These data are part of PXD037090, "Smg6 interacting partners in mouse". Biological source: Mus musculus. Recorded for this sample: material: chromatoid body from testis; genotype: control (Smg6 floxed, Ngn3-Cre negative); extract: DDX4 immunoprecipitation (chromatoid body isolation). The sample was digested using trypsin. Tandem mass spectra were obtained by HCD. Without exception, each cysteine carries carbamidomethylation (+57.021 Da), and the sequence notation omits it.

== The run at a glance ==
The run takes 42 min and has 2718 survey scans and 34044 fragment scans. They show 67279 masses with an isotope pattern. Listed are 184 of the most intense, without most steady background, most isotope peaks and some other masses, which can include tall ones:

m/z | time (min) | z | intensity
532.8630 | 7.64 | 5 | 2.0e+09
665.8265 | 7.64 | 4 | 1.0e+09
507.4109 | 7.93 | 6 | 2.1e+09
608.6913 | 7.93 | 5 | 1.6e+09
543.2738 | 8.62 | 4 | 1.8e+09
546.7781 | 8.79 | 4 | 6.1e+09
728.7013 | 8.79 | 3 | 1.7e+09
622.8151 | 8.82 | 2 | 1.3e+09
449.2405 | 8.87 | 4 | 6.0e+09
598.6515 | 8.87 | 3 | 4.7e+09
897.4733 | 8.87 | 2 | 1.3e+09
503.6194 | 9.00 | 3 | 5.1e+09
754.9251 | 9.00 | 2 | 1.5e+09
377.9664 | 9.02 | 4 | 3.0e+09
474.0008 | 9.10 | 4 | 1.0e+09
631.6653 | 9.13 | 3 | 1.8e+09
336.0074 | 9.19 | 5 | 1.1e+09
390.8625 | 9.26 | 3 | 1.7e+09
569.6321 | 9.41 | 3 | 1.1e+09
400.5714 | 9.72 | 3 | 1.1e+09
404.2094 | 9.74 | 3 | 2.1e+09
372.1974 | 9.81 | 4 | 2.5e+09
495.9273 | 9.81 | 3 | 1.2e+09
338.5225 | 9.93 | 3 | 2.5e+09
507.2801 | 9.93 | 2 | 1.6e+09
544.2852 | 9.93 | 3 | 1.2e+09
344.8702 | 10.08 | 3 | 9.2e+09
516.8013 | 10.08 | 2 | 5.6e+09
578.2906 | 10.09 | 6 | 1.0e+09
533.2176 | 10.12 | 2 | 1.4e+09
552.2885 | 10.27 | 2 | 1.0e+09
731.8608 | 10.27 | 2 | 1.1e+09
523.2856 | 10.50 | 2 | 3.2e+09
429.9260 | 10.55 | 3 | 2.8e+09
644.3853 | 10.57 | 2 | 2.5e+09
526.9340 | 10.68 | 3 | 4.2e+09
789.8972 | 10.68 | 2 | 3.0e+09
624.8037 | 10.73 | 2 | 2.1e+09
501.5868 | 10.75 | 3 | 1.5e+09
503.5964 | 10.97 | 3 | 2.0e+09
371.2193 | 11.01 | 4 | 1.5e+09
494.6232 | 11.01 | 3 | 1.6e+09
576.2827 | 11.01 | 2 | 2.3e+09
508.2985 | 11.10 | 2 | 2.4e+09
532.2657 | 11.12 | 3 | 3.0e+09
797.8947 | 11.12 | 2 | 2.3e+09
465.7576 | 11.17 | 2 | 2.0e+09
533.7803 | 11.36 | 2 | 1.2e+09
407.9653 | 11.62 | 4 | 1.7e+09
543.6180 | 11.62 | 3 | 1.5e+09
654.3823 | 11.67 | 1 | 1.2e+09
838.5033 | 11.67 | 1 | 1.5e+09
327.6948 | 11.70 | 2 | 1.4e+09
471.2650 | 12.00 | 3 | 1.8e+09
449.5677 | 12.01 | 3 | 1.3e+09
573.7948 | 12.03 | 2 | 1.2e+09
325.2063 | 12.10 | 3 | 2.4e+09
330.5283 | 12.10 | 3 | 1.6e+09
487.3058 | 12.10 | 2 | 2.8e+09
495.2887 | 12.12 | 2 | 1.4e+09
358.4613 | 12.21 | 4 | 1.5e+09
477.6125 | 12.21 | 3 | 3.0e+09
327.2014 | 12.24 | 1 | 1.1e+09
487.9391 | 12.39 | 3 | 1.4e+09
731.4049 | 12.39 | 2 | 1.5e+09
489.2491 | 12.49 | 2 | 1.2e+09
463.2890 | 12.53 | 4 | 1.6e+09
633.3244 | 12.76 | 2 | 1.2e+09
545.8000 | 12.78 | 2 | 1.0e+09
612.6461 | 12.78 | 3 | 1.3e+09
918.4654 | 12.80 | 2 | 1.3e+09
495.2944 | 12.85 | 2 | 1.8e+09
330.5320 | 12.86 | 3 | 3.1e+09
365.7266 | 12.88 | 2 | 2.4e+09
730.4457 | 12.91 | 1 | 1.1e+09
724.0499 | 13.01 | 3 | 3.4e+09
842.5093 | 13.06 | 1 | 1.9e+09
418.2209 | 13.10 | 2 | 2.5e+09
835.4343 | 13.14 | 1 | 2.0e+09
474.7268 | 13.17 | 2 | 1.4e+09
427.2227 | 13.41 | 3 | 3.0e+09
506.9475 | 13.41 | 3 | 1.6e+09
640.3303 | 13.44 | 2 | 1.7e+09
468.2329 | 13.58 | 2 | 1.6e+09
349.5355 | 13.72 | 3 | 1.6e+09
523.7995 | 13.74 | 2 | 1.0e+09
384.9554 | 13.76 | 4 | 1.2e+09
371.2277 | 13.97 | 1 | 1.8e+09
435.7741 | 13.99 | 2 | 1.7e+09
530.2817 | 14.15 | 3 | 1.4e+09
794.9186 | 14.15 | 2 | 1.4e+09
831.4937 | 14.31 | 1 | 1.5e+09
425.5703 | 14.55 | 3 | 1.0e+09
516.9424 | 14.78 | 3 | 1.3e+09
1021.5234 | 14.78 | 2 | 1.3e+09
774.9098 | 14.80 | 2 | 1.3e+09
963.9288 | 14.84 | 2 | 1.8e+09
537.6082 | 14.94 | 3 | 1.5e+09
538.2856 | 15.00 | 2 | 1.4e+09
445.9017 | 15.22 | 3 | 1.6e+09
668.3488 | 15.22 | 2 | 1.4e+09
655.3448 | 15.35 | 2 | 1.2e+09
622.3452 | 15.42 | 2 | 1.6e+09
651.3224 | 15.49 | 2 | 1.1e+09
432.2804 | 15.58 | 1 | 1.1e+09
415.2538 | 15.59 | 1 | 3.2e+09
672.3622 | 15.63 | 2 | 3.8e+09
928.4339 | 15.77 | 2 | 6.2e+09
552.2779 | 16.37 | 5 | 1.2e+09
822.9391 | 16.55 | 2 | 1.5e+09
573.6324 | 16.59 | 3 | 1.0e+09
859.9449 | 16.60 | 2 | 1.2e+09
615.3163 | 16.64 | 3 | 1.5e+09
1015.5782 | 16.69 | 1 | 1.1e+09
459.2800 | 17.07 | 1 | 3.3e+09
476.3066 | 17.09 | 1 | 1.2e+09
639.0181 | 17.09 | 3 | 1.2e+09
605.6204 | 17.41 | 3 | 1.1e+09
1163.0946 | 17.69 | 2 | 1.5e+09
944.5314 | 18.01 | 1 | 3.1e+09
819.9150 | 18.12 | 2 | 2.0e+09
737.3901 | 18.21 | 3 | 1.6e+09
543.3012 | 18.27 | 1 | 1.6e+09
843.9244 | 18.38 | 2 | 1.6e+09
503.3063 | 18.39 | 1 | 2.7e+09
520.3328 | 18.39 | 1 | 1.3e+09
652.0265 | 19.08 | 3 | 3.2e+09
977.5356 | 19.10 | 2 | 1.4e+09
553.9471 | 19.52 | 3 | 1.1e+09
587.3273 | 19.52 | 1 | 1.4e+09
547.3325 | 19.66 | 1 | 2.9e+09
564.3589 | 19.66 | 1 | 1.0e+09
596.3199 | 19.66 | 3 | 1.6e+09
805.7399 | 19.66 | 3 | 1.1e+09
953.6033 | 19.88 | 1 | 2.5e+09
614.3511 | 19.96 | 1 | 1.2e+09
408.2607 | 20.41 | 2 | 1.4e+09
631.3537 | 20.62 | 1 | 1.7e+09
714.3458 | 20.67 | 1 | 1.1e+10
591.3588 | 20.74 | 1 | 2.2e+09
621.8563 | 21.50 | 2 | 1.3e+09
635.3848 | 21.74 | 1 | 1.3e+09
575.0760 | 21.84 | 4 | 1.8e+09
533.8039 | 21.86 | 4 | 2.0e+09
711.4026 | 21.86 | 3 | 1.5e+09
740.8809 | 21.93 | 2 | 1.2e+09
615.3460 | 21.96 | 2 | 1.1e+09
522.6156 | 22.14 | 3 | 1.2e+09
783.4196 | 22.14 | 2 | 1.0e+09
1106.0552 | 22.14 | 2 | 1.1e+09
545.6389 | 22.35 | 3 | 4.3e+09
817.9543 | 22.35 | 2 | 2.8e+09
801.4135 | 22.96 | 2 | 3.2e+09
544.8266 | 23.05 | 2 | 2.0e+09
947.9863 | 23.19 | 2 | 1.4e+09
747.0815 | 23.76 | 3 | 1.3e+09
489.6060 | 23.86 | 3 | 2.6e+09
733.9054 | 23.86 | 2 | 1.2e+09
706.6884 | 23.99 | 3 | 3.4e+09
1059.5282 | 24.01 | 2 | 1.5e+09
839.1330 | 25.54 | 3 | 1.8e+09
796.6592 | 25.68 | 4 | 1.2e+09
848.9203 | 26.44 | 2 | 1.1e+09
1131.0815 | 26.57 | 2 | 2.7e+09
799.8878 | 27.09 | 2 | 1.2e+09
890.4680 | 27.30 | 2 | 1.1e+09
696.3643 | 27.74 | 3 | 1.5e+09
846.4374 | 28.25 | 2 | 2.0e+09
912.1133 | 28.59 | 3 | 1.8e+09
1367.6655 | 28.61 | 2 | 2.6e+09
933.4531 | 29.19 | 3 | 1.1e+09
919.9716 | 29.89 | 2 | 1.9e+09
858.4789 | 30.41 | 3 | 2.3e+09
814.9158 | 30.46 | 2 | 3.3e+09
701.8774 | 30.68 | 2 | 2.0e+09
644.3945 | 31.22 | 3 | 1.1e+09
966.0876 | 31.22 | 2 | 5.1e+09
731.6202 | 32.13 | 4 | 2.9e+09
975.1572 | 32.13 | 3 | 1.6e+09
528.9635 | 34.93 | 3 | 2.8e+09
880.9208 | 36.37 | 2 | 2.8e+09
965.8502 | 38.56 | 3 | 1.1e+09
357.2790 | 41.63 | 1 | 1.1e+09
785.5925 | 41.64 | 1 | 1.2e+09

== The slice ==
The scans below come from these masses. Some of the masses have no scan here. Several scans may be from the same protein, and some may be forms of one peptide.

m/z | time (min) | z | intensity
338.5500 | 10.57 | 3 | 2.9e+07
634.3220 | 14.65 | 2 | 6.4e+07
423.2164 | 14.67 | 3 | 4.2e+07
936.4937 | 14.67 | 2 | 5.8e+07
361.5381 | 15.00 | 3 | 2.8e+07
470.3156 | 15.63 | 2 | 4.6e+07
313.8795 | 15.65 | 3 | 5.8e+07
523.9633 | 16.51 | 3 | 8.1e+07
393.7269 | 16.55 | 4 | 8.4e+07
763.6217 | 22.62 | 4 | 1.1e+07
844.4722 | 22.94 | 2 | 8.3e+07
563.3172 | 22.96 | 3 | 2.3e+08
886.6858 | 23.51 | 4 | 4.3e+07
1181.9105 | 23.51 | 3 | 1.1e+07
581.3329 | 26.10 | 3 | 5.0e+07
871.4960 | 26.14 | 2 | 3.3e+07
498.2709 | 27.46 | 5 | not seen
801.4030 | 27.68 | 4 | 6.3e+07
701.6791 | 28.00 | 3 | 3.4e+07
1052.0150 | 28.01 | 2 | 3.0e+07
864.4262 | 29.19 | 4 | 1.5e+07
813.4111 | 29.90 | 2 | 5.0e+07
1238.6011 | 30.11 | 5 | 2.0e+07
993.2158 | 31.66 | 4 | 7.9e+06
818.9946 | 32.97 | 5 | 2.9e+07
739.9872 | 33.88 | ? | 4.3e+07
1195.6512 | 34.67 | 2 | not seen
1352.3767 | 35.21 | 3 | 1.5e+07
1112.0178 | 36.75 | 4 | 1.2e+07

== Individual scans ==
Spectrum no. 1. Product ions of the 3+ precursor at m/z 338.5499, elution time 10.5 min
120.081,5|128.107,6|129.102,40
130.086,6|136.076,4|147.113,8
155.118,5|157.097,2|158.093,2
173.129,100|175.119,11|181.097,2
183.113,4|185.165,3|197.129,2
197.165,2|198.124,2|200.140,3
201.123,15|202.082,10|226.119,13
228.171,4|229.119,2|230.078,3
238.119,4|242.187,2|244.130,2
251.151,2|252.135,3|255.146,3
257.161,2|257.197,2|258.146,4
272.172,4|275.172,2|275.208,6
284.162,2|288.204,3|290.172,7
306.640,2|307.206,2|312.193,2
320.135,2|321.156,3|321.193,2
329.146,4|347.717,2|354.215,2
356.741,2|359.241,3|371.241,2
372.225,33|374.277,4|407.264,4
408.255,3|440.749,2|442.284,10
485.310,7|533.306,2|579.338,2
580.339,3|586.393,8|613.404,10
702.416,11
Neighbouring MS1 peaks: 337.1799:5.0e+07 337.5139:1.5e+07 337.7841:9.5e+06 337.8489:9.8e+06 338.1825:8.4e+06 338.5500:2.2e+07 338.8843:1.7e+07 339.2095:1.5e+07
Fragment annotation:
147.113 y1+ +K
275.172 y2+ +Q
372.225 y3+ +P
485.310 y4+ +I
613.404 y5+ +K
307.206 y5++
356.741 y6++ +V
407.264 y7++ +T
201.123 b2+ +TV
129.102 y1-H2O+
130.086 y1-NH3+
257.161 y2-H2O+
258.146 y2-NH3+
354.215 y3-H2O+
183.113 b2-H2O+
284.162 b3-H2O+
173.129 a2+
198.124 int PQ-CO
226.119 int PQ
228.171 int VK
242.187 int KI
Suggested sequence: TVTVKIPQK
Conf.: firm

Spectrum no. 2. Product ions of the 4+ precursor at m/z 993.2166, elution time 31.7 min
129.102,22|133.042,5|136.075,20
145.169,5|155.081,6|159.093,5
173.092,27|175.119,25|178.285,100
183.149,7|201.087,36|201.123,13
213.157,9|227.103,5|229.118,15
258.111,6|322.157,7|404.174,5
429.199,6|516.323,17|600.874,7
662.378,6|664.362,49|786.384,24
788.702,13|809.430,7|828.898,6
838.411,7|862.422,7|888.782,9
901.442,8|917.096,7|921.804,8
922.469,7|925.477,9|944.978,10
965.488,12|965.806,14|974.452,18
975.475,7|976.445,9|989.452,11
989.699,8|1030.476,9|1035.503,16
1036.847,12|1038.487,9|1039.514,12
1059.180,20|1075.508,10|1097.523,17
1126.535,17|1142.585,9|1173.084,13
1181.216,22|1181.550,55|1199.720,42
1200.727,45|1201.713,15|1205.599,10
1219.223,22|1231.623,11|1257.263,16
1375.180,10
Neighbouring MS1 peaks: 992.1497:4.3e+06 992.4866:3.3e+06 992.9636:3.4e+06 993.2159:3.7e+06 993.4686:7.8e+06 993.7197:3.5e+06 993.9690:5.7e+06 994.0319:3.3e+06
Fragment annotation:
175.119 y1+ +R
664.362 y12++
944.978 y17++
1173.084 y21++
921.804 y24+++ +FRD
1035.503 y27+++ +PDE
1059.180 y28+++ +A
1097.523 y29+++ +D
1126.535 y30+++ +S
1219.223 y32+++ +DY
201.087 b2+ +AE
429.199 b4+ +ID
173.092 a2+
136.075 imm(Y)
Suggested sequence: AEIDYSDAPDEFRDPLMDTLMTDPVRLPSGTVMDR picked at isotope +1
Conf.: good

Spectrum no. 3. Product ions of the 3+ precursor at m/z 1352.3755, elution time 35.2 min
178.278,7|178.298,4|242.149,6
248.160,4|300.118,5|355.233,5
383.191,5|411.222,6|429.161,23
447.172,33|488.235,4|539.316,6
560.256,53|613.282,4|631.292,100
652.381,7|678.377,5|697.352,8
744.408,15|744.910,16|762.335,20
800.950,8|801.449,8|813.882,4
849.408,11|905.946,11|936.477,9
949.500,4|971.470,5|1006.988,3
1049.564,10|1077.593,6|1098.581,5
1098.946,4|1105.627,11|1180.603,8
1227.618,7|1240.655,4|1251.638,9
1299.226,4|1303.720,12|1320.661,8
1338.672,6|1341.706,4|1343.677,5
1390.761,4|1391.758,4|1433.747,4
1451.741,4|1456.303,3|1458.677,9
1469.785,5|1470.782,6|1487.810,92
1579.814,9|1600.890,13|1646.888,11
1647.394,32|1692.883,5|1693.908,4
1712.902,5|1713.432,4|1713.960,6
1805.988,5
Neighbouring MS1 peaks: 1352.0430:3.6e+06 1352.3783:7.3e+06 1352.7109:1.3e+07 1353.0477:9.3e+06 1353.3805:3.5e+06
Fragment annotation:
248.160 y2+ +TK
411.222 y3+ +Y
539.316 y4+ +K
1105.627 y9+
1303.720 y11+ +PT
1390.761 y12+ +S
1487.810 y13+ +P
744.408 y13++
1600.890 y14+ +L
800.950 y14++
1713.960 y15+ +L
1391.758 y26++
1646.888 y31++
1469.785 y13-H2O+
1470.782 y13-NH3+
355.233 int LQL
383.191 int PGEV
744.910 y13++ 13C
801.449 y14++ 13C
1647.394 y31++ 13C
Suggested sequence: [Carbamyl]-TSSEIAMPGEVKADPAALMASLQLLPSPTPNLEIKYTK
Conf.: speculative

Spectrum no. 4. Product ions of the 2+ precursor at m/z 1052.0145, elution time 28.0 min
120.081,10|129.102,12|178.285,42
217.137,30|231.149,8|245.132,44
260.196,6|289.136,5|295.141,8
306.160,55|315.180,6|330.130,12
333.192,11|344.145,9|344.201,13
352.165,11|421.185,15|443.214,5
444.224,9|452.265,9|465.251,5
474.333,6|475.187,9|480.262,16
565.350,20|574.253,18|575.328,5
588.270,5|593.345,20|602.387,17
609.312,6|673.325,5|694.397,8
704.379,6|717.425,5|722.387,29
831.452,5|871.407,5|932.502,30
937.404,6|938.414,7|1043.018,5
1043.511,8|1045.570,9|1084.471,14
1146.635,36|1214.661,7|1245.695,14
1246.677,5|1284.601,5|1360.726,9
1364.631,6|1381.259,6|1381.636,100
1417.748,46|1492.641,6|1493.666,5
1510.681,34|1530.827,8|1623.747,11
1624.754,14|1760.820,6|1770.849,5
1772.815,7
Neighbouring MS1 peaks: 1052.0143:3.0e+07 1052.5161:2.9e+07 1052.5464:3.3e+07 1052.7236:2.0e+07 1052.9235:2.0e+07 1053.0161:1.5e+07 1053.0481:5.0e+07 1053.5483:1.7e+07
Fragment annotation:
306.160 y2+ +MR
421.185 y3+ +D
937.404 y8+
1084.471 y9+ +F
1284.601 y11+ +TV
1381.636 y12+ +P
1510.681 y13+ +E
1770.849 y15+ +FI
333.192 b3+ +KGF
480.262 b4+ +F
593.345 b5+ +I
722.387 b6+ +E
289.136 y2-NH3+
1493.666 y13-NH3+
315.180 b3-H2O+
575.328 b5-H2O+
704.379 b6-H2O+
452.265 a4+
565.350 a5+
1043.018 precursor-H2O++
1043.511 precursor-NH3++
352.165 int GFF
465.251 int GFFI
120.081 imm(F)
Suggested sequence: KGFFIEPTVFSNVTDDMR
Conf.: firm
Looks chimeric with: MLVDDIGDVTITNDGATILK (2+), giving b2+ 245.132, y2+ 260.196, b3+ 344.201, b5+ 574.253, y6+ 602.387, y8+ 831.452, y9+ 932.502, y11+ 1146.635, y13+ 1360.726, y14+ 1417.748

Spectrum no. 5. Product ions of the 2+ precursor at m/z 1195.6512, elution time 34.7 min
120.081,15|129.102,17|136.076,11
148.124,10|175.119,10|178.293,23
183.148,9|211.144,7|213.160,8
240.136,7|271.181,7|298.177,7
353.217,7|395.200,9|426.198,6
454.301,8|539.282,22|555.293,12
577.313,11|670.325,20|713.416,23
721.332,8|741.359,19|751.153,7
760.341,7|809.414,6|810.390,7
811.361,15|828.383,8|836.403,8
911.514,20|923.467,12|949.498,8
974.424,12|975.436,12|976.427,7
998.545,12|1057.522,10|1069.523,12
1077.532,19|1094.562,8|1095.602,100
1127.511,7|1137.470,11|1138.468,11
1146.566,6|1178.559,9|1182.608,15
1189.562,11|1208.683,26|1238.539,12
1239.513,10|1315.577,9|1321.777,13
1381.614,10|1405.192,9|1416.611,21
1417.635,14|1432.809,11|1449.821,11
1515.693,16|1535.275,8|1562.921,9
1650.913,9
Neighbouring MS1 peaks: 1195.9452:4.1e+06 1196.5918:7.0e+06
Fragment annotation:
713.416 y6+
911.514 y8+ +PT
998.545 y9+ +S
1095.602 y10+ +P
1208.683 y11+ +L
1321.777 y12+ +L
1449.821 y13+ +Q
1562.921 y14+ +L
426.198 b5+
539.282 b6+ +L
670.325 b7+ +M
741.359 b8+ +A
828.383 b9+ +S
1069.523 b11+ +LQ
1182.608 b12+ +L
129.102 y1-H2O+
1432.809 y13-NH3+
810.390 b9-H2O+
923.467 b10-H2O+
183.148 int LP-CO
211.144 int LP
298.177 int LPS
353.217 int PAAL
555.293 int PAALMA
Suggested sequence: ADPAALMASLQLLPSPTPNLEIK
Conf.: firm

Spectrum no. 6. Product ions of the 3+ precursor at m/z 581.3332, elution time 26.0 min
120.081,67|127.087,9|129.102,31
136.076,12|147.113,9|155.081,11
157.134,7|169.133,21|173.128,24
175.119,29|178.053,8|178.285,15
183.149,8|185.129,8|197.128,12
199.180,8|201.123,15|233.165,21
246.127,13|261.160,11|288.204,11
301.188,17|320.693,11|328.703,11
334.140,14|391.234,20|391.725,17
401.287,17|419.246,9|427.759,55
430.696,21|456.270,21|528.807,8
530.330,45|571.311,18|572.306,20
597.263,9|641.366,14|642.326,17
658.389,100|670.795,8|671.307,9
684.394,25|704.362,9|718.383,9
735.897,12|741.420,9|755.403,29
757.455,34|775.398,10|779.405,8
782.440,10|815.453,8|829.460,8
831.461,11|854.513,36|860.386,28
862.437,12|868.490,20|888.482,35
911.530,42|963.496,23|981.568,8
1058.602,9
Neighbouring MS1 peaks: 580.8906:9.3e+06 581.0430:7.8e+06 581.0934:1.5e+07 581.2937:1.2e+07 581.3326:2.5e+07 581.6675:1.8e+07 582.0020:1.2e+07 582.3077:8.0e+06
Fragment annotation:
175.119 y1+ +R
288.204 y2+ +L
401.287 y3+ +I
530.330 y4+ +E
658.389 y5+ +Q
757.455 y6+ +V
854.513 y7+ +P
427.759 y7++
911.530 y8+ +G
456.270 y8++
1058.602 y9+ +F
185.129 b2+ +IA
571.311 b5+ +KEE
684.394 b6+ +I
831.461 b7+ +F
888.482 b8+ +G
641.366 y5-NH3+
320.693 y5-H2O++
419.246 y7-NH3++
157.134 a2+
127.087 int GP-CO
155.081 int GP
169.133 int PV-CO
197.128 int PV
233.165 int IF-CO
261.160 int IF
120.081 imm(F)
Suggested sequence: IAKEEIFGPVQEILR
Conf.: firm

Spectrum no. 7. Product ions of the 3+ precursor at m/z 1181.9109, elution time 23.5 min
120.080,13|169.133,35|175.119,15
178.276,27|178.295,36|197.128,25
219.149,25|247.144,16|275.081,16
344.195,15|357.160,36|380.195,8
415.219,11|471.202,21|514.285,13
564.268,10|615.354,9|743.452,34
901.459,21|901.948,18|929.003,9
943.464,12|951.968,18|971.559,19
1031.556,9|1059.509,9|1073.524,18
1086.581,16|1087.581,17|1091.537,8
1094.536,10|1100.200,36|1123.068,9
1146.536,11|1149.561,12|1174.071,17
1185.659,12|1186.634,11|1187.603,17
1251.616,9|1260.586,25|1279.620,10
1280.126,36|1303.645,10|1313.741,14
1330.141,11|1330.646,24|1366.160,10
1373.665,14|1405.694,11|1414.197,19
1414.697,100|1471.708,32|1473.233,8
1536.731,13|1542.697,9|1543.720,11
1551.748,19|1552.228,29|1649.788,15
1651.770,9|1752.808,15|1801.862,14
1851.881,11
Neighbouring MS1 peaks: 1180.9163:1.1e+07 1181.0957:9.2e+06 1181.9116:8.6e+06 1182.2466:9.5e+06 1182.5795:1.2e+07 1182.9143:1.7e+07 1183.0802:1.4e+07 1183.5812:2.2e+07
Fragment annotation:
175.119 y1+ +R
615.354 y6+
743.452 y7+ +K
971.559 y9+ +ID
1086.581 y10+ +D
1185.659 y11+ +V
1313.741 y12+ +K
1279.620 y23++
1330.141 y24++ +T
1414.197 y26++ +PA
247.144 b2+ +VF
344.195 b3+ +P
1649.788 b30++
1405.694 y26-NH3++
1542.697 b14-NH3+
219.149 a2+
357.160 int PVC
471.202 int PVCN
120.080 imm(F)
1087.581 y10+ 13C
1330.646 y24++ 13C
Suggested sequence: VFPVCNPATGEQVCEVQEADKVDIDKAVQAAR
Conf.: good

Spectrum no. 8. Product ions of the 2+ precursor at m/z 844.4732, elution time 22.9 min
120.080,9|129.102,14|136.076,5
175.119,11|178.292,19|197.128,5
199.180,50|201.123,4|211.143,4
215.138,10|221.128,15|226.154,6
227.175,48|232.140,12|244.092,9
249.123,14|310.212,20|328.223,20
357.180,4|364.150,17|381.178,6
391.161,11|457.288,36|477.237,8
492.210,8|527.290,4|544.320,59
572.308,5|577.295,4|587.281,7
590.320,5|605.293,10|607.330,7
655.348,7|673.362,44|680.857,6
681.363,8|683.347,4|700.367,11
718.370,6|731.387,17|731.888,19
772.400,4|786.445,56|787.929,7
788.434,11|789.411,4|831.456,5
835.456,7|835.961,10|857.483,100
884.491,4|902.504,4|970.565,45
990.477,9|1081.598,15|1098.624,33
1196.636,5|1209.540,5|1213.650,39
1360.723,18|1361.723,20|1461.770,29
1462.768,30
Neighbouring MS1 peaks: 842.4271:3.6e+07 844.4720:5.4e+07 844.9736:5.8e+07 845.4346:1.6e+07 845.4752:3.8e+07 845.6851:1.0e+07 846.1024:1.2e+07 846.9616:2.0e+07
Fragment annotation:
175.119 y1+ +R
232.140 y2+ +G
457.288 y4+ +PK
544.320 y5+ +S
673.362 y6+ +E
786.445 y7+ +L
857.483 y8+ +A
970.565 y9+ +L
1098.624 y10+ +Q
1213.650 y11+ +D
607.330 y11++
1360.723 y12+ +F
680.857 y12++
1461.770 y13+ +T
731.387 y13++
787.929 y14++ +L
227.175 b2+ +IL
328.223 b3+ +T
590.320 b5+ +FD
718.370 b6+ +Q
831.456 b7+ +L
902.504 b8+ +A
527.290 y5-NH3+
655.348 y6-H2O+
1081.598 y10-NH3+
1196.636 y11-NH3+
310.212 b3-H2O+
572.308 b5-H2O+
700.367 b6-H2O+
884.491 b8-H2O+
199.180 a2+
835.961 precursor-NH3++
197.128 int LT-H2O
215.138 int LT
221.128 int TF-CO
226.154 int PK
244.092 int DQ
249.123 int TF
364.150 int TFD
391.161 int FDQ
477.237 int LTFD
492.210 int TFDQ
120.080 imm(F)
681.363 y12++ 13C
731.888 y13++ 13C
788.434 y14++ 13C
1361.723 y12+ 13C
1462.768 y13+ 13C
Suggested sequence: ILTFDQLALESPKGR
Conf.: firm

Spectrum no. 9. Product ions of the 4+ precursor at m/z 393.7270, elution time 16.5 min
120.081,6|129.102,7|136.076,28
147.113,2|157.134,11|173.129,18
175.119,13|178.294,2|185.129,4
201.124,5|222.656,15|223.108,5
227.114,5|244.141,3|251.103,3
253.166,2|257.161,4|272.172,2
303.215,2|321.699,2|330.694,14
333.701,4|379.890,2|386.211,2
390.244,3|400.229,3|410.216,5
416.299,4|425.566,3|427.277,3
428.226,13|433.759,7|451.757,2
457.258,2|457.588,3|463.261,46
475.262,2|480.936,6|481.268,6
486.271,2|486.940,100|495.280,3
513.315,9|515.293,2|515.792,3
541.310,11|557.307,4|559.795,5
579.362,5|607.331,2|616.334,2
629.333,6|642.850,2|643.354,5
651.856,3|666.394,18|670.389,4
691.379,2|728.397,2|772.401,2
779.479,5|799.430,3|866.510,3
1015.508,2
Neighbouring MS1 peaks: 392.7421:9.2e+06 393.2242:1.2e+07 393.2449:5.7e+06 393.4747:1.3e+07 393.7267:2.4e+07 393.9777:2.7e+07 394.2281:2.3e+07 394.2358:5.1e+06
Fragment annotation:
175.119 y1+ +R
303.215 y2+ +K
416.299 y3+ +I
579.362 y4+ +Y
666.394 y5+ +S
333.701 y5++
779.479 y6+ +L
390.244 y6++
866.510 y7+ +S
433.759 y7++
515.293 y8++ +Y
244.141 b2+ +SR
428.226 b4+ +PS
541.310 b5+ +L
227.114 b2-NH3+
410.216 b4-H2O+
400.229 a4+
513.315 a5+
136.076 imm(Y)
515.792 y8++ 13C
Suggested sequence: SRPSLYSLSYIKR picked at isotope +2
Conf.: firm

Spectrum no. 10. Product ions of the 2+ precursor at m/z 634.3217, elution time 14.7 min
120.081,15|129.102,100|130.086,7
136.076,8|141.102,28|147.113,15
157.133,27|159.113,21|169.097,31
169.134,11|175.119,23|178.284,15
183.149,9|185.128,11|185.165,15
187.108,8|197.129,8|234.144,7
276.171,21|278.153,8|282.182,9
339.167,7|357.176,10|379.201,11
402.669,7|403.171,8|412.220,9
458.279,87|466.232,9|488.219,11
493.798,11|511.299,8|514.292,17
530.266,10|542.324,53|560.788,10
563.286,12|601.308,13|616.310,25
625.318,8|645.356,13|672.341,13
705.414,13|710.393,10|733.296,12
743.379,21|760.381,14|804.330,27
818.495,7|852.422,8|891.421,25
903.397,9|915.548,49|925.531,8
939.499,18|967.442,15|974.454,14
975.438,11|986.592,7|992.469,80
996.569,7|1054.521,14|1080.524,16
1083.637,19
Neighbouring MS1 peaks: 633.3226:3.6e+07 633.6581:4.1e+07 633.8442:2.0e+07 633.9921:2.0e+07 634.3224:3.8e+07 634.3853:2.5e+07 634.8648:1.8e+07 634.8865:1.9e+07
Fragment annotation:
175.119 y1+ +R
645.356 y5+
760.381 y6+ +D
891.421 y7+ +M
992.469 y8+ +T
560.788 y9++ +K
276.171 b2+ +FK
974.454 y8-H2O+
975.438 y8-NH3+
625.318 precursor-H2O++
120.081 imm(F)
Suggested sequence: FKTMDEVIER
Conf.: firm

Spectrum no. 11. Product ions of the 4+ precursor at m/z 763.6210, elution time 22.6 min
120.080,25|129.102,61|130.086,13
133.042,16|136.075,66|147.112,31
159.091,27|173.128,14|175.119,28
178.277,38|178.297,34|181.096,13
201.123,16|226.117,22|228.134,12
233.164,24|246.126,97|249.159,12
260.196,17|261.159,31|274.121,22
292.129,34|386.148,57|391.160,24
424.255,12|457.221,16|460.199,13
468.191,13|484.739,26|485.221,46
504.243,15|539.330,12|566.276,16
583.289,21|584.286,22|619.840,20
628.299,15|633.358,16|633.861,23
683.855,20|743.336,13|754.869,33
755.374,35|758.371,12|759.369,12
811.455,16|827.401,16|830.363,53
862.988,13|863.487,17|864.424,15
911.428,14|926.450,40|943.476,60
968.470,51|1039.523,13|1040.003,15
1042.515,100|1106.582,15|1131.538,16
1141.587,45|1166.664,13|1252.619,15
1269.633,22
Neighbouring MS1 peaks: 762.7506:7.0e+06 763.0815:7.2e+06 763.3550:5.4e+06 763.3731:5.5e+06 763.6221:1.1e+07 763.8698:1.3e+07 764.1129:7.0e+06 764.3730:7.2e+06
Fragment annotation:
175.119 y1+ +R
246.126 y4++ +GCV
628.299 y5+ +H
968.470 y8+ +PDK
484.739 y8++
1131.538 y9+ +Y
566.276 y9++
864.424 y21+++
274.121 b2+ +CI
460.199 b3+ +W
133.042 a1+
504.243 int YPDK
120.080 imm(F)
136.075 imm(Y)
159.091 imm(W)
Suggested sequence: CIWLNSQFREEEITLYPDKHGCVR picked at isotope +1
Conf.: good

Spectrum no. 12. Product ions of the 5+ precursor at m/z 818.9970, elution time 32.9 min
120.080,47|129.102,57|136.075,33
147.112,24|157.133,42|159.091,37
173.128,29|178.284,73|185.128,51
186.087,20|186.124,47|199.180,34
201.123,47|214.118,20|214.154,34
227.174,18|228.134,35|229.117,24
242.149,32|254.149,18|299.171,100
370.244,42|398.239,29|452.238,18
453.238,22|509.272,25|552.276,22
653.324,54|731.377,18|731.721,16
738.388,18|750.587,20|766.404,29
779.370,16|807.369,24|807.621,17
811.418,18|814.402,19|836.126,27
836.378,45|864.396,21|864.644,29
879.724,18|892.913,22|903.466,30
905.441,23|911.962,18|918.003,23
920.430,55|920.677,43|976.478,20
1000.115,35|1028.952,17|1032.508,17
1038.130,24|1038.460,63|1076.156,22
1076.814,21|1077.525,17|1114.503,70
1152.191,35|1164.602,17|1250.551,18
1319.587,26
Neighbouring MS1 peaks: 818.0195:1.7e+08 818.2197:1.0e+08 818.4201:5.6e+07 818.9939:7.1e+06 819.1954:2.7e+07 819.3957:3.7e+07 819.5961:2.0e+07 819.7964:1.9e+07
Fragment annotation:
147.112 y1+ +K
552.276 y6+
653.324 y7+ +T
766.404 y8+ +L
903.466 y9+ +H
452.238 y9++
185.128 b2+ +LA
299.171 b3+ +N
398.239 b4+ +V
129.102 y1-H2O+
201.123 y2-NH3+
509.272 b5-NH3+
157.133 a2+
370.244 a4+
242.149 int GAI
120.080 imm(F)
136.075 imm(Y)
Suggested sequence: LANVQLLDIDGGFVHSDGAISCHDMFDFLHLTGGGYAK
Conf.: tentative

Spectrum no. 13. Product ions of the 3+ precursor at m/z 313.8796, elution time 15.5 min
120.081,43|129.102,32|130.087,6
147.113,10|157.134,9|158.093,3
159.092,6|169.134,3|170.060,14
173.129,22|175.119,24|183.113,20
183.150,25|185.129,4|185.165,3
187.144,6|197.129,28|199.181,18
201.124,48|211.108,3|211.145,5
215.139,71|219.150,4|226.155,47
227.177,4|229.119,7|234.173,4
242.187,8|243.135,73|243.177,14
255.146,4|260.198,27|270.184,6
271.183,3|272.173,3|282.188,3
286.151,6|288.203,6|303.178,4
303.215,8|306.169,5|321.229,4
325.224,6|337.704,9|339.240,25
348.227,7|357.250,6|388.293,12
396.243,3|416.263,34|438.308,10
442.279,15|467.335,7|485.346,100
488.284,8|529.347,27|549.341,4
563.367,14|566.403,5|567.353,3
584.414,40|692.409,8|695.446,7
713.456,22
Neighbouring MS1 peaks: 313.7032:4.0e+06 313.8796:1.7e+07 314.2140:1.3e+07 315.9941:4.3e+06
Fragment annotation:
147.113 y1+ +K
260.198 y2+ +L
388.293 y3+ +K
485.346 y4+ +P
243.177 y4++
584.414 y5+ +V
713.456 y6+ +E
227.177 b2+ +IL
129.102 y1-H2O+
130.087 y1-NH3+
242.187 y2-H2O+
467.335 y4-H2O+
695.446 y6-H2O+
348.227 y6-H2O++
199.181 a2+
325.224 int VPK
339.240 int PKL
438.308 int VPKL
Suggested sequence: ILEVPKLK
Conf.: firm

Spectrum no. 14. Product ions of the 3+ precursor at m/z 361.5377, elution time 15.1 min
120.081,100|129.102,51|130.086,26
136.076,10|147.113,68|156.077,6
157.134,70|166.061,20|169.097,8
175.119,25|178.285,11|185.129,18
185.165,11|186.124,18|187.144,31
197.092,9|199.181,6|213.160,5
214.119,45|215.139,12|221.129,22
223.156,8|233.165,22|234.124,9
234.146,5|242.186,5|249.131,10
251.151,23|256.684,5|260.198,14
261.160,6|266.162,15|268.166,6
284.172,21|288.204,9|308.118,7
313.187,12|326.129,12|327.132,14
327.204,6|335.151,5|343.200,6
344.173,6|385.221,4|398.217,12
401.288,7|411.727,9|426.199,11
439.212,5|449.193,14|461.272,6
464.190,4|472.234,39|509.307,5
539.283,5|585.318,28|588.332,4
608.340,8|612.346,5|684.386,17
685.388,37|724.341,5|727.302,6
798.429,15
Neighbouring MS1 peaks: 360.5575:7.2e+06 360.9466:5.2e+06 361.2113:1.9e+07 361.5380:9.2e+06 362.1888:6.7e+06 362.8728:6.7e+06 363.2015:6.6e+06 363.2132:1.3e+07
Fragment annotation:
147.113 y1+ +K
260.198 y2+ +L
588.332 y5+ +NDV
685.388 y6+ +P
343.200 y6++
411.727 y7++ +H
261.160 b2+ +FI
398.217 b3+ +H
724.341 b6+ +PND
129.102 y1-H2O+
130.086 y1-NH3+
242.186 y2-H2O+
233.165 a2+
327.132 int PND
426.199 int PNDV
464.190 int HPND
539.283 int PNDVL
120.081 imm(F)
Suggested sequence: FIHPNDVLK
Conf.: firm
Looks chimeric with: AIVNVIGMHK (3+), giving b2+ 185.129, y2+ 284.172, y4+ 472.234, y5+ 585.318, y6+ 684.386, y7+ 798.429

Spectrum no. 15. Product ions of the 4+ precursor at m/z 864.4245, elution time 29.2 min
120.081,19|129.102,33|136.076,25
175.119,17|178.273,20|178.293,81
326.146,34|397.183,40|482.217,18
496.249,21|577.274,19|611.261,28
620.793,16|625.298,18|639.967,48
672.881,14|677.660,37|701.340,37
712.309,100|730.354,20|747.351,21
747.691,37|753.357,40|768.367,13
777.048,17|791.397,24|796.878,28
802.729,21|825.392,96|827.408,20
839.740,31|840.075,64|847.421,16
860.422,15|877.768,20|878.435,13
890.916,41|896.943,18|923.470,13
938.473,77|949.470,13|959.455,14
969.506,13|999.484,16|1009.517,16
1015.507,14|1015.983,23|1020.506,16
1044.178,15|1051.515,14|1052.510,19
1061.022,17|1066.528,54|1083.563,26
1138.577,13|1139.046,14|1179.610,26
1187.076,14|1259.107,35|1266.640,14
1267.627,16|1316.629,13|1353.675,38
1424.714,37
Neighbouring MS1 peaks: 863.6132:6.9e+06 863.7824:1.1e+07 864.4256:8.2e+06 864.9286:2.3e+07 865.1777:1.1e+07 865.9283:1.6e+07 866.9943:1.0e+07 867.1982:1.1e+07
Fragment annotation:
175.119 y1+ +R
482.217 y3+ +CF
611.261 y4+ +E
712.309 y5+ +T
825.392 y6+ +I
938.473 y7+ +L
1066.528 y8+ +Q
1179.610 y9+ +L
1266.640 y10+ +S
1353.675 y11+ +S
1424.714 y12+ +A
326.146 b3+ +STH
397.183 b4+ +A
496.249 b5+ +V
625.298 b6+ +E
620.793 b11++
890.916 b16++
959.455 b17++ +H
639.967 b17+++
1015.983 b18++ +L
677.660 b18+++
1051.515 b19++ +A
701.340 b19+++
730.354 b20+++ +S
1259.107 b23++ +SLQ
839.740 b23+++
791.397 b8-H2O+
120.081 imm(F)
840.075 b23+++ 13C
Suggested sequence: STHAVELACRDPSQVEHLASSLQLITECFR
Conf.: firm

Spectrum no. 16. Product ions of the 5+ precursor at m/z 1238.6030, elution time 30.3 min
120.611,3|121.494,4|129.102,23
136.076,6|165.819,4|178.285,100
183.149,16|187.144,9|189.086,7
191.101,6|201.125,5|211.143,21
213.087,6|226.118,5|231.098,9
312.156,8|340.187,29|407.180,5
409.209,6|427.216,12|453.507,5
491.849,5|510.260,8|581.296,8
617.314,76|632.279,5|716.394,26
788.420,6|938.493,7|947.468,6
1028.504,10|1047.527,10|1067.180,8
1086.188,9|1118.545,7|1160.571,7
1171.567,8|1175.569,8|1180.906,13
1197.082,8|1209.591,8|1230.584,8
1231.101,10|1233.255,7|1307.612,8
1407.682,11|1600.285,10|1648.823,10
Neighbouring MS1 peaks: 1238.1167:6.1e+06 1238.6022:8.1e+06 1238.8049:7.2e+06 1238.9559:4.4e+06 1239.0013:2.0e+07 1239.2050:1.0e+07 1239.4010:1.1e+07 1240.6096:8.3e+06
Fragment annotation: -
Suggested sequence: no confident match

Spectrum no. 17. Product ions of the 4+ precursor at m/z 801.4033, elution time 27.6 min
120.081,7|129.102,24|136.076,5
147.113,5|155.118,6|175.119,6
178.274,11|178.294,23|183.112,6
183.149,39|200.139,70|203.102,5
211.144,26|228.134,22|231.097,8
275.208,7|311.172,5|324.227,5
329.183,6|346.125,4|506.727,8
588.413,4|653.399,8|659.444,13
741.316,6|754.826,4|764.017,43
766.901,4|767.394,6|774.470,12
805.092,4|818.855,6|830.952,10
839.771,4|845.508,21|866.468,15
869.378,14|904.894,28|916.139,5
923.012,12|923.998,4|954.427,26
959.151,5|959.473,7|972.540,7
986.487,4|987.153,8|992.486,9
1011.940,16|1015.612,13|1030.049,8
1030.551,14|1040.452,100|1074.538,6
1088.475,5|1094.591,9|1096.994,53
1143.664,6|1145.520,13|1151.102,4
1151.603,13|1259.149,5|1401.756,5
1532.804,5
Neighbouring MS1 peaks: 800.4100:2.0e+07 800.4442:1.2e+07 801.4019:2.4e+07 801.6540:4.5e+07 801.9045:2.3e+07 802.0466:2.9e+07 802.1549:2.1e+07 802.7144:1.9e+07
Fragment annotation:
147.113 y1+ +K
275.208 y2+ +K
588.413 y5+ +SLL
659.444 y6+ +A
774.470 y7+ +D
845.508 y8+ +A
1015.612 y10+ +GL
1143.664 y11+ +Q
1401.756 y13+ +EE
1532.804 y14+ +M
766.901 y14++
830.952 y15++ +K
866.468 y16++ +A
923.012 y17++ +I
972.540 y18++ +V
1030.049 y19++ +D
1151.102 y21++ +NQ
992.486 y27+++
228.134 b2+ +NL
329.183 b3+ +T
129.102 y1-H2O+
311.172 b3-H2O+
200.139 a2+
346.125 int TED
1030.551 y19++ 13C
Suggested sequence: NLTEDNSQNQDVIAKMEEQGLADASLLKK
Conf.: firm

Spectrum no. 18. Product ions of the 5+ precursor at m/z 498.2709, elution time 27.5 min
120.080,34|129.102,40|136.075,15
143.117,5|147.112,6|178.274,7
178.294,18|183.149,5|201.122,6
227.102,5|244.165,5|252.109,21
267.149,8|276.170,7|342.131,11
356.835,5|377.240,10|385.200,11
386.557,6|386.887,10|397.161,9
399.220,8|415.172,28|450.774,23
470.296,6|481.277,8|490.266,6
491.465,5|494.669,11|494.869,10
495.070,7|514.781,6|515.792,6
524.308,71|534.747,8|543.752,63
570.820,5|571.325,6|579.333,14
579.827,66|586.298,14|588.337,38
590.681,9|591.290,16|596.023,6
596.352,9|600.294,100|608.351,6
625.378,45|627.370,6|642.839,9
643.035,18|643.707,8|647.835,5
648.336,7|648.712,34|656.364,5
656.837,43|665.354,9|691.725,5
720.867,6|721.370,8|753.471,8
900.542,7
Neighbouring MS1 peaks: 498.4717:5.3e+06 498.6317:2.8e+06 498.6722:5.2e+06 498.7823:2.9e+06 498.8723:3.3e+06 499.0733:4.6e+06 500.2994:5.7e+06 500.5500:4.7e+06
Fragment annotation:
147.112 y1+ +K
244.165 y2+ +P
625.378 y5+ +PRQ
753.471 y6+ +K
377.240 y6++
900.542 y7+ +F
450.774 y7++
524.308 y8++ +F
588.337 y9++ +Q
596.023 y14+++
648.712 y16+++ +GT
691.725 y17+++ +E
252.109 b2+ +HN
415.172 b3+ +Y
543.752 b9++
600.294 b10++ +L
656.837 b11++ +L
720.867 b12++ +Q
129.102 y1-H2O+
608.351 y5-NH3+
515.792 y8-NH3++
579.827 y9-NH3++
397.161 b3-H2O+
534.747 b9-H2O++
591.290 b10-H2O++
647.835 b11-H2O++
494.669 precursor-H2O^5
494.869 precursor-NH3^5
276.170 int FK
120.080 imm(F)
136.075 imm(Y)
495.070 precursor-NH3^5 13C
596.352 y14+++ 13C
648.336 b11-H2O++ 13C
721.370 b12++ 13C
Suggested sequence: HNYEGTLRDLLQFFKPRQPK
Conf.: firm

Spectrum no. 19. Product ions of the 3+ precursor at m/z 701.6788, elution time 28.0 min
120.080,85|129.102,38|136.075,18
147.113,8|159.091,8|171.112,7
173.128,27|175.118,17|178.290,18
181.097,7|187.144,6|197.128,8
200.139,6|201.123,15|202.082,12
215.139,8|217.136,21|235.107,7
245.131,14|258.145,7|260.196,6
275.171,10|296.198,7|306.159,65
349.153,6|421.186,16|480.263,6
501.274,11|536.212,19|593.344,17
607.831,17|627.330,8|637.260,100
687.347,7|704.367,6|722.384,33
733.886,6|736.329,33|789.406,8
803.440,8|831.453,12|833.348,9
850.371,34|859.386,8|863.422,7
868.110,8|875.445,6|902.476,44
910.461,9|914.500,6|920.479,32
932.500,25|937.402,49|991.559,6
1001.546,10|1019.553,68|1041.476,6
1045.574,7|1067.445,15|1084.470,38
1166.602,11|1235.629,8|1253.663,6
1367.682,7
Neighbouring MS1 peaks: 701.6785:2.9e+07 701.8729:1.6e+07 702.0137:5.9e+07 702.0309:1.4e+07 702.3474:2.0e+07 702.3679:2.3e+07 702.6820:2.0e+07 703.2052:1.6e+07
Same neutral mass as scan 4, in a different charge state and at about the same time. The peaks in common include scan 4's b4+, b5+, b6+, y2+, y3+, y8+ and y9+.
Fragment annotation:
175.118 y1+ +R
306.159 y2+ +M
421.186 y3+ +D
536.212 y4+ +D
637.260 y5+ +T
736.329 y6+ +V
850.371 y7+ +N
937.402 y8+ +S
1084.470 y9+ +F
480.263 b4+
593.344 b5+ +I
722.384 b6+ +E
920.479 b8+ +PT
1019.553 b9+ +V
1253.663 b11+ +FS
627.330 b11++
733.886 b13++ +NV
833.348 y7-NH3+
1067.445 y9-NH3+
902.476 b8-H2O+
1001.546 b9-H2O+
501.274 b9-H2O++
991.559 a9+
173.128 int TV-CO
201.123 int TV
202.082 int SN
235.107 int FS
349.153 int FSN
120.080 imm(F)
Suggested sequence: KGFFIEPTVFSNVTDDMR
Conf.: firm

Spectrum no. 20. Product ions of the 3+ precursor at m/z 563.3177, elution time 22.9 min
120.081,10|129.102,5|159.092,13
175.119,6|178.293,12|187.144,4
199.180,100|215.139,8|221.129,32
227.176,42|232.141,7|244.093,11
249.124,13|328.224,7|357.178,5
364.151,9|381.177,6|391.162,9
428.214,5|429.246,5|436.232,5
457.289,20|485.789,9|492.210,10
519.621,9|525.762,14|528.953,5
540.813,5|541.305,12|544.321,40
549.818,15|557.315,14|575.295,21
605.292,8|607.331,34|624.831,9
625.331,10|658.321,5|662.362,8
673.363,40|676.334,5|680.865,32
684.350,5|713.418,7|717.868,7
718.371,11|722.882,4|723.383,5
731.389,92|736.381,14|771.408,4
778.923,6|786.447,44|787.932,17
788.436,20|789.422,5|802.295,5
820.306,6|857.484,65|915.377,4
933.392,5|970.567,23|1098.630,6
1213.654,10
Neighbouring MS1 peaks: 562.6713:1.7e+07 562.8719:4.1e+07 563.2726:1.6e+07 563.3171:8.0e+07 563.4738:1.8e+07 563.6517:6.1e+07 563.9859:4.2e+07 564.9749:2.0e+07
Same neutral mass as scan 8, in a different charge state and at about the same time. Shared peaks include scan 8's y8+, y9+, y10+, y11+, y11++, y12++, y13++ and y14++.
Fragment annotation:
175.119 y1+ +R
232.141 y2+ +G
457.289 y4+ +PK
544.321 y5+ +S
673.363 y6+ +E
786.447 y7+ +L
857.484 y8+ +A
429.246 y8++
970.567 y9+ +L
485.789 y9++
1098.630 y10+ +Q
549.818 y10++
1213.654 y11+ +D
607.331 y11++
680.865 y12++ +F
731.389 y13++ +T
787.932 y14++ +L
227.176 b2+ +IL
328.224 b3+ +T
718.371 b6+ +FDQ
540.813 y10-H2O++
541.305 y10-NH3++
722.882 y13-NH3++
778.923 y14-H2O++
199.180 a2+
557.315 precursor-H2O+++
187.144 int LT-CO
215.139 int LT
221.129 int TF-CO
244.093 int DQ
249.124 int TF
357.178 int DQL
364.151 int TFD
391.162 int FDQ
428.214 int DQLA
492.210 int TFDQ
120.081 imm(F)
723.383 y13-NH3++ 13C
788.436 y14++ 13C
Suggested sequence: ILTFDQLALESPKGR
Conf.: firm

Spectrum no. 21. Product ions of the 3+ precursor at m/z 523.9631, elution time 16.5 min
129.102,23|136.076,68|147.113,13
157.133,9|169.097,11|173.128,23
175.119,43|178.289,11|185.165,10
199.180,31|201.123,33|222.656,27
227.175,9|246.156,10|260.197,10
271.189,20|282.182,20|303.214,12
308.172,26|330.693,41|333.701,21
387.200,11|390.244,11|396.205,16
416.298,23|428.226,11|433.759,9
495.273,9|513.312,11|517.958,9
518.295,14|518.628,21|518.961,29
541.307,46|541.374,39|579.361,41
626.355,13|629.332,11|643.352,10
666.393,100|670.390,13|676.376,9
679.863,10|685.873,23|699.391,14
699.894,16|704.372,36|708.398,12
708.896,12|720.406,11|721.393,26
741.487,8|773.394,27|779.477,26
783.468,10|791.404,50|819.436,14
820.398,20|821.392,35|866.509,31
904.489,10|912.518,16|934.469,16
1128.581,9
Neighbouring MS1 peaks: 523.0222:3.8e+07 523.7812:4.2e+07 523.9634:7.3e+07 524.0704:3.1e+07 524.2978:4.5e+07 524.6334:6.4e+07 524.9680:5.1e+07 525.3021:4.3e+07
Fragment annotation:
175.119 y1+ +R
303.214 y2+ +K
416.298 y3+ +I
579.361 y4+ +Y
666.393 y5+ +S
333.701 y5++
779.477 y6+ +L
390.244 y6++
866.509 y7+ +S
433.759 y7++
428.226 b4+
541.307 b5+ +L
704.372 b6+ +Y
791.404 b7+ +S
396.205 b7++
904.489 b8+ +L
773.394 b7-H2O+
387.200 b7-H2O++
513.312 a5+
676.376 a6+
517.958 precursor-H2O+++
173.128 int SL-CO
201.123 int SL
136.076 imm(Y)
518.295 precursor-H2O+++ 13C
518.628 precursor-H2O+++ 13C2
518.961 precursor-H2O+++ 13C3
Suggested sequence: SRPSLYSLSYIKR
Conf.: firm

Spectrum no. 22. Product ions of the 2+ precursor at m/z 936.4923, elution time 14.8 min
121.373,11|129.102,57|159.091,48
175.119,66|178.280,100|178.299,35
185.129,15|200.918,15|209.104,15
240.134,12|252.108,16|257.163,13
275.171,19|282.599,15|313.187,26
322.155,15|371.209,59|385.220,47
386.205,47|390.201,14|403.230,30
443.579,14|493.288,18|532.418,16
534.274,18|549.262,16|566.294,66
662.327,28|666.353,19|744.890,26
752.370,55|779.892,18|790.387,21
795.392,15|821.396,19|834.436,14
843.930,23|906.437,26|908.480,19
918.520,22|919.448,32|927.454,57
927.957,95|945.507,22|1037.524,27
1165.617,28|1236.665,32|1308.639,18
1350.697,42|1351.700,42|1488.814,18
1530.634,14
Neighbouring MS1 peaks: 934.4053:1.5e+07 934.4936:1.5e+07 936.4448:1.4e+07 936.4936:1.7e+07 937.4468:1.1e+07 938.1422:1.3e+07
Fragment annotation:
175.119 y1+ +R
666.353 y5+
795.392 y6+ +E
908.480 y7+ +L
1037.524 y8+ +E
1165.617 y9+ +K
1236.665 y10+ +A
1350.697 y11+ +N
779.892 y13++ +AH
843.930 y14++ +Q
185.129 b2+ +AL
313.187 b3+ +Q
945.507 b9-H2O+
1351.700 y11+ 13C
Suggested sequence: ALQAHNAKELEYLTNR picked at isotope +1
Conf.: firm

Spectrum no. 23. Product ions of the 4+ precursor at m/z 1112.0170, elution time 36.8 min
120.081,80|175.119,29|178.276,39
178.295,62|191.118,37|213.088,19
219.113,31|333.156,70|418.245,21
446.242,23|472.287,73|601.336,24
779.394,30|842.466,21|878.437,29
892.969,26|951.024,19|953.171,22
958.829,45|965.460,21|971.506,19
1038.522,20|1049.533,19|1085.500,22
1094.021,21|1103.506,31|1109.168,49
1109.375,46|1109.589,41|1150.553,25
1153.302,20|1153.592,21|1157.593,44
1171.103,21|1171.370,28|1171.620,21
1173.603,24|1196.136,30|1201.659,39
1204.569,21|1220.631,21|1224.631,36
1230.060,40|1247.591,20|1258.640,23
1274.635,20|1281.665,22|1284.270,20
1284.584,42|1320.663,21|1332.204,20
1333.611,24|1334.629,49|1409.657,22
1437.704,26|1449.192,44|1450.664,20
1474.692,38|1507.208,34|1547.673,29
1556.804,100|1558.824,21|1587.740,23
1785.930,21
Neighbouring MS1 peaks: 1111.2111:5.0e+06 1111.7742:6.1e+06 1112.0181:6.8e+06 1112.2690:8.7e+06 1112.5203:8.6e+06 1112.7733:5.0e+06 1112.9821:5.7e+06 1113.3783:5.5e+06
Fragment annotation:
175.119 y1+ +R
472.287 y4+ +PSL
601.336 y5+ +E
842.466 y7+ +QL
971.506 y8+ +E
1157.593 y9+ +W
1320.663 y10+ +Y
1230.060 y19++
1449.192 y23++
1333.611 y31+++
219.113 b2+ +FA
333.156 b3+ +N
446.242 b4+ +L
1547.673 b12+
1334.629 y21-NH3++
191.118 a2+
418.245 a4+
120.081 imm(F)
Suggested sequence: FANLMQEFQHWDPDILCLQEVQEDHYWEQLEPSLR picked at isotope +1
Conf.: good

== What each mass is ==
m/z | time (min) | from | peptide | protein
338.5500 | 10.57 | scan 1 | TVTVKIPQK | Aldh1a2
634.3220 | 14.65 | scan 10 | FKTMDEVIER | Aldh1a2
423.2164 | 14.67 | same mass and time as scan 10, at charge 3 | FKTMDEVIER | Aldh1a2
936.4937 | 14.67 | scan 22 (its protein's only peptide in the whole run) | ALQAHNAKELEYLTNR picked at isotope +1 | Drc1 (rests on one peptide)
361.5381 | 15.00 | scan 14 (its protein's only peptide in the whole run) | FIHPNDVLK | Drc1 (rests on one peptide)
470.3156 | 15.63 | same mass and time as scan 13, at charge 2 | ILEVPKLK | Rpl18
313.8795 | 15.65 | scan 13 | ILEVPKLK | Rpl18
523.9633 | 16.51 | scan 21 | SRPSLYSLSYIKR | Oaz3
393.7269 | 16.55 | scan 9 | SRPSLYSLSYIKR picked at isotope +2 | Oaz3
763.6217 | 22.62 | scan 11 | CIWLNSQFREEEITLYPDKHGCVR picked at isotope +1 | Usp7
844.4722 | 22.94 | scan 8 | ILTFDQLALESPKGR | Rpl18
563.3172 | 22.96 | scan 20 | ILTFDQLALESPKGR | Rpl18
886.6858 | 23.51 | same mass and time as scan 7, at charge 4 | VFPVCNPATGEQVCEVQEADKVDIDKAVQAAR | Aldh1a2
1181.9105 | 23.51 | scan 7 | VFPVCNPATGEQVCEVQEADKVDIDKAVQAAR | Aldh1a2
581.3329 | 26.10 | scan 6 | IAKEEIFGPVQEILR | Aldh1a2
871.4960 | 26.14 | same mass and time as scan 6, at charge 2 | IAKEEIFGPVQEILR | Aldh1a2
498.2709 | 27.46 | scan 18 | HNYEGTLRDLLQFFKPRQPK | Usp7
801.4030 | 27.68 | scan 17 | NLTEDNSQNQDVIAKMEEQGLADASLLKK | Atxn10
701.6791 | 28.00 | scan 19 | KGFFIEPTVFSNVTDDMR | Aldh1a2
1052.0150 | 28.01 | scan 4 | KGFFIEPTVFSNVTDDMR | Aldh1a2
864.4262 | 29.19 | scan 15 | STHAVELACRDPSQVEHLASSLQLITECFR | Atxn10
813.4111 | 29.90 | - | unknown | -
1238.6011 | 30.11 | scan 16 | unknown | -
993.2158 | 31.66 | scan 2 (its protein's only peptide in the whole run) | AEIDYSDAPDEFRDPLMDTLMTDPVRLPSGTVMDR picked at isotope +1 | Ube4b (rests on one peptide)
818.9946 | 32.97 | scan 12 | LANVQLLDIDGGFVHSDGAISCHDMFDFLHLTGGGYAK (uncertain) | Pafah1b2, if the peptide is right
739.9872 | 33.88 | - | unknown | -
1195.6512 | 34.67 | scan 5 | ADPAALMASLQLLPSPTPNLEIK | Aldh1a2
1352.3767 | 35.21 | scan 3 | [Carbamyl]-TSSEIAMPGEVKADPAALMASLQLLPSPTPNLEIKYTK (only a guess) | Aldh1a2, if the peptide is right
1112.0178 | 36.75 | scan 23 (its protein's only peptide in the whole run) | FANLMQEFQHWDPDILCLQEVQEDHYWEQLEPSLR picked at isotope +1 | Angel1 (rests on one peptide)

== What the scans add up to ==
- Scans 1, 4, 5, 6, 7, 10 and 19: 6 peptides of Retinal dehydrogenase 2 (Aldh1a2, Q62148). These scans cover residues 14-36, 54-85, 395-437 and 508-516 of its 518 residues. Scan 3 may belong here too.
- Scans 8, 13 and 20: 2 peptides of Large ribosomal subunit protein eL18 (Rpl18, P35980). These scans cover residues 92-99 and 120-134 of its 188 residues.
- Scans 11 and 18: 2 peptides of Ubiquitin carboxyl-terminal hydrolase 7 (Usp7, Q6A4J8). These scans cover residues 856-875 and 897-920 of its 1103 residues.
- Scans 14 and 22: 2 peptides of Dynein regulatory complex protein 1 (Drc1, Q3USS3). These scans cover residues 247-262 and 632-640 of its 753 residues.
- Scans 15 and 17: 2 peptides of Ataxin-10 (Atxn10, P28658). These scans cover residues 57-86 and 424-452 of its 475 residues.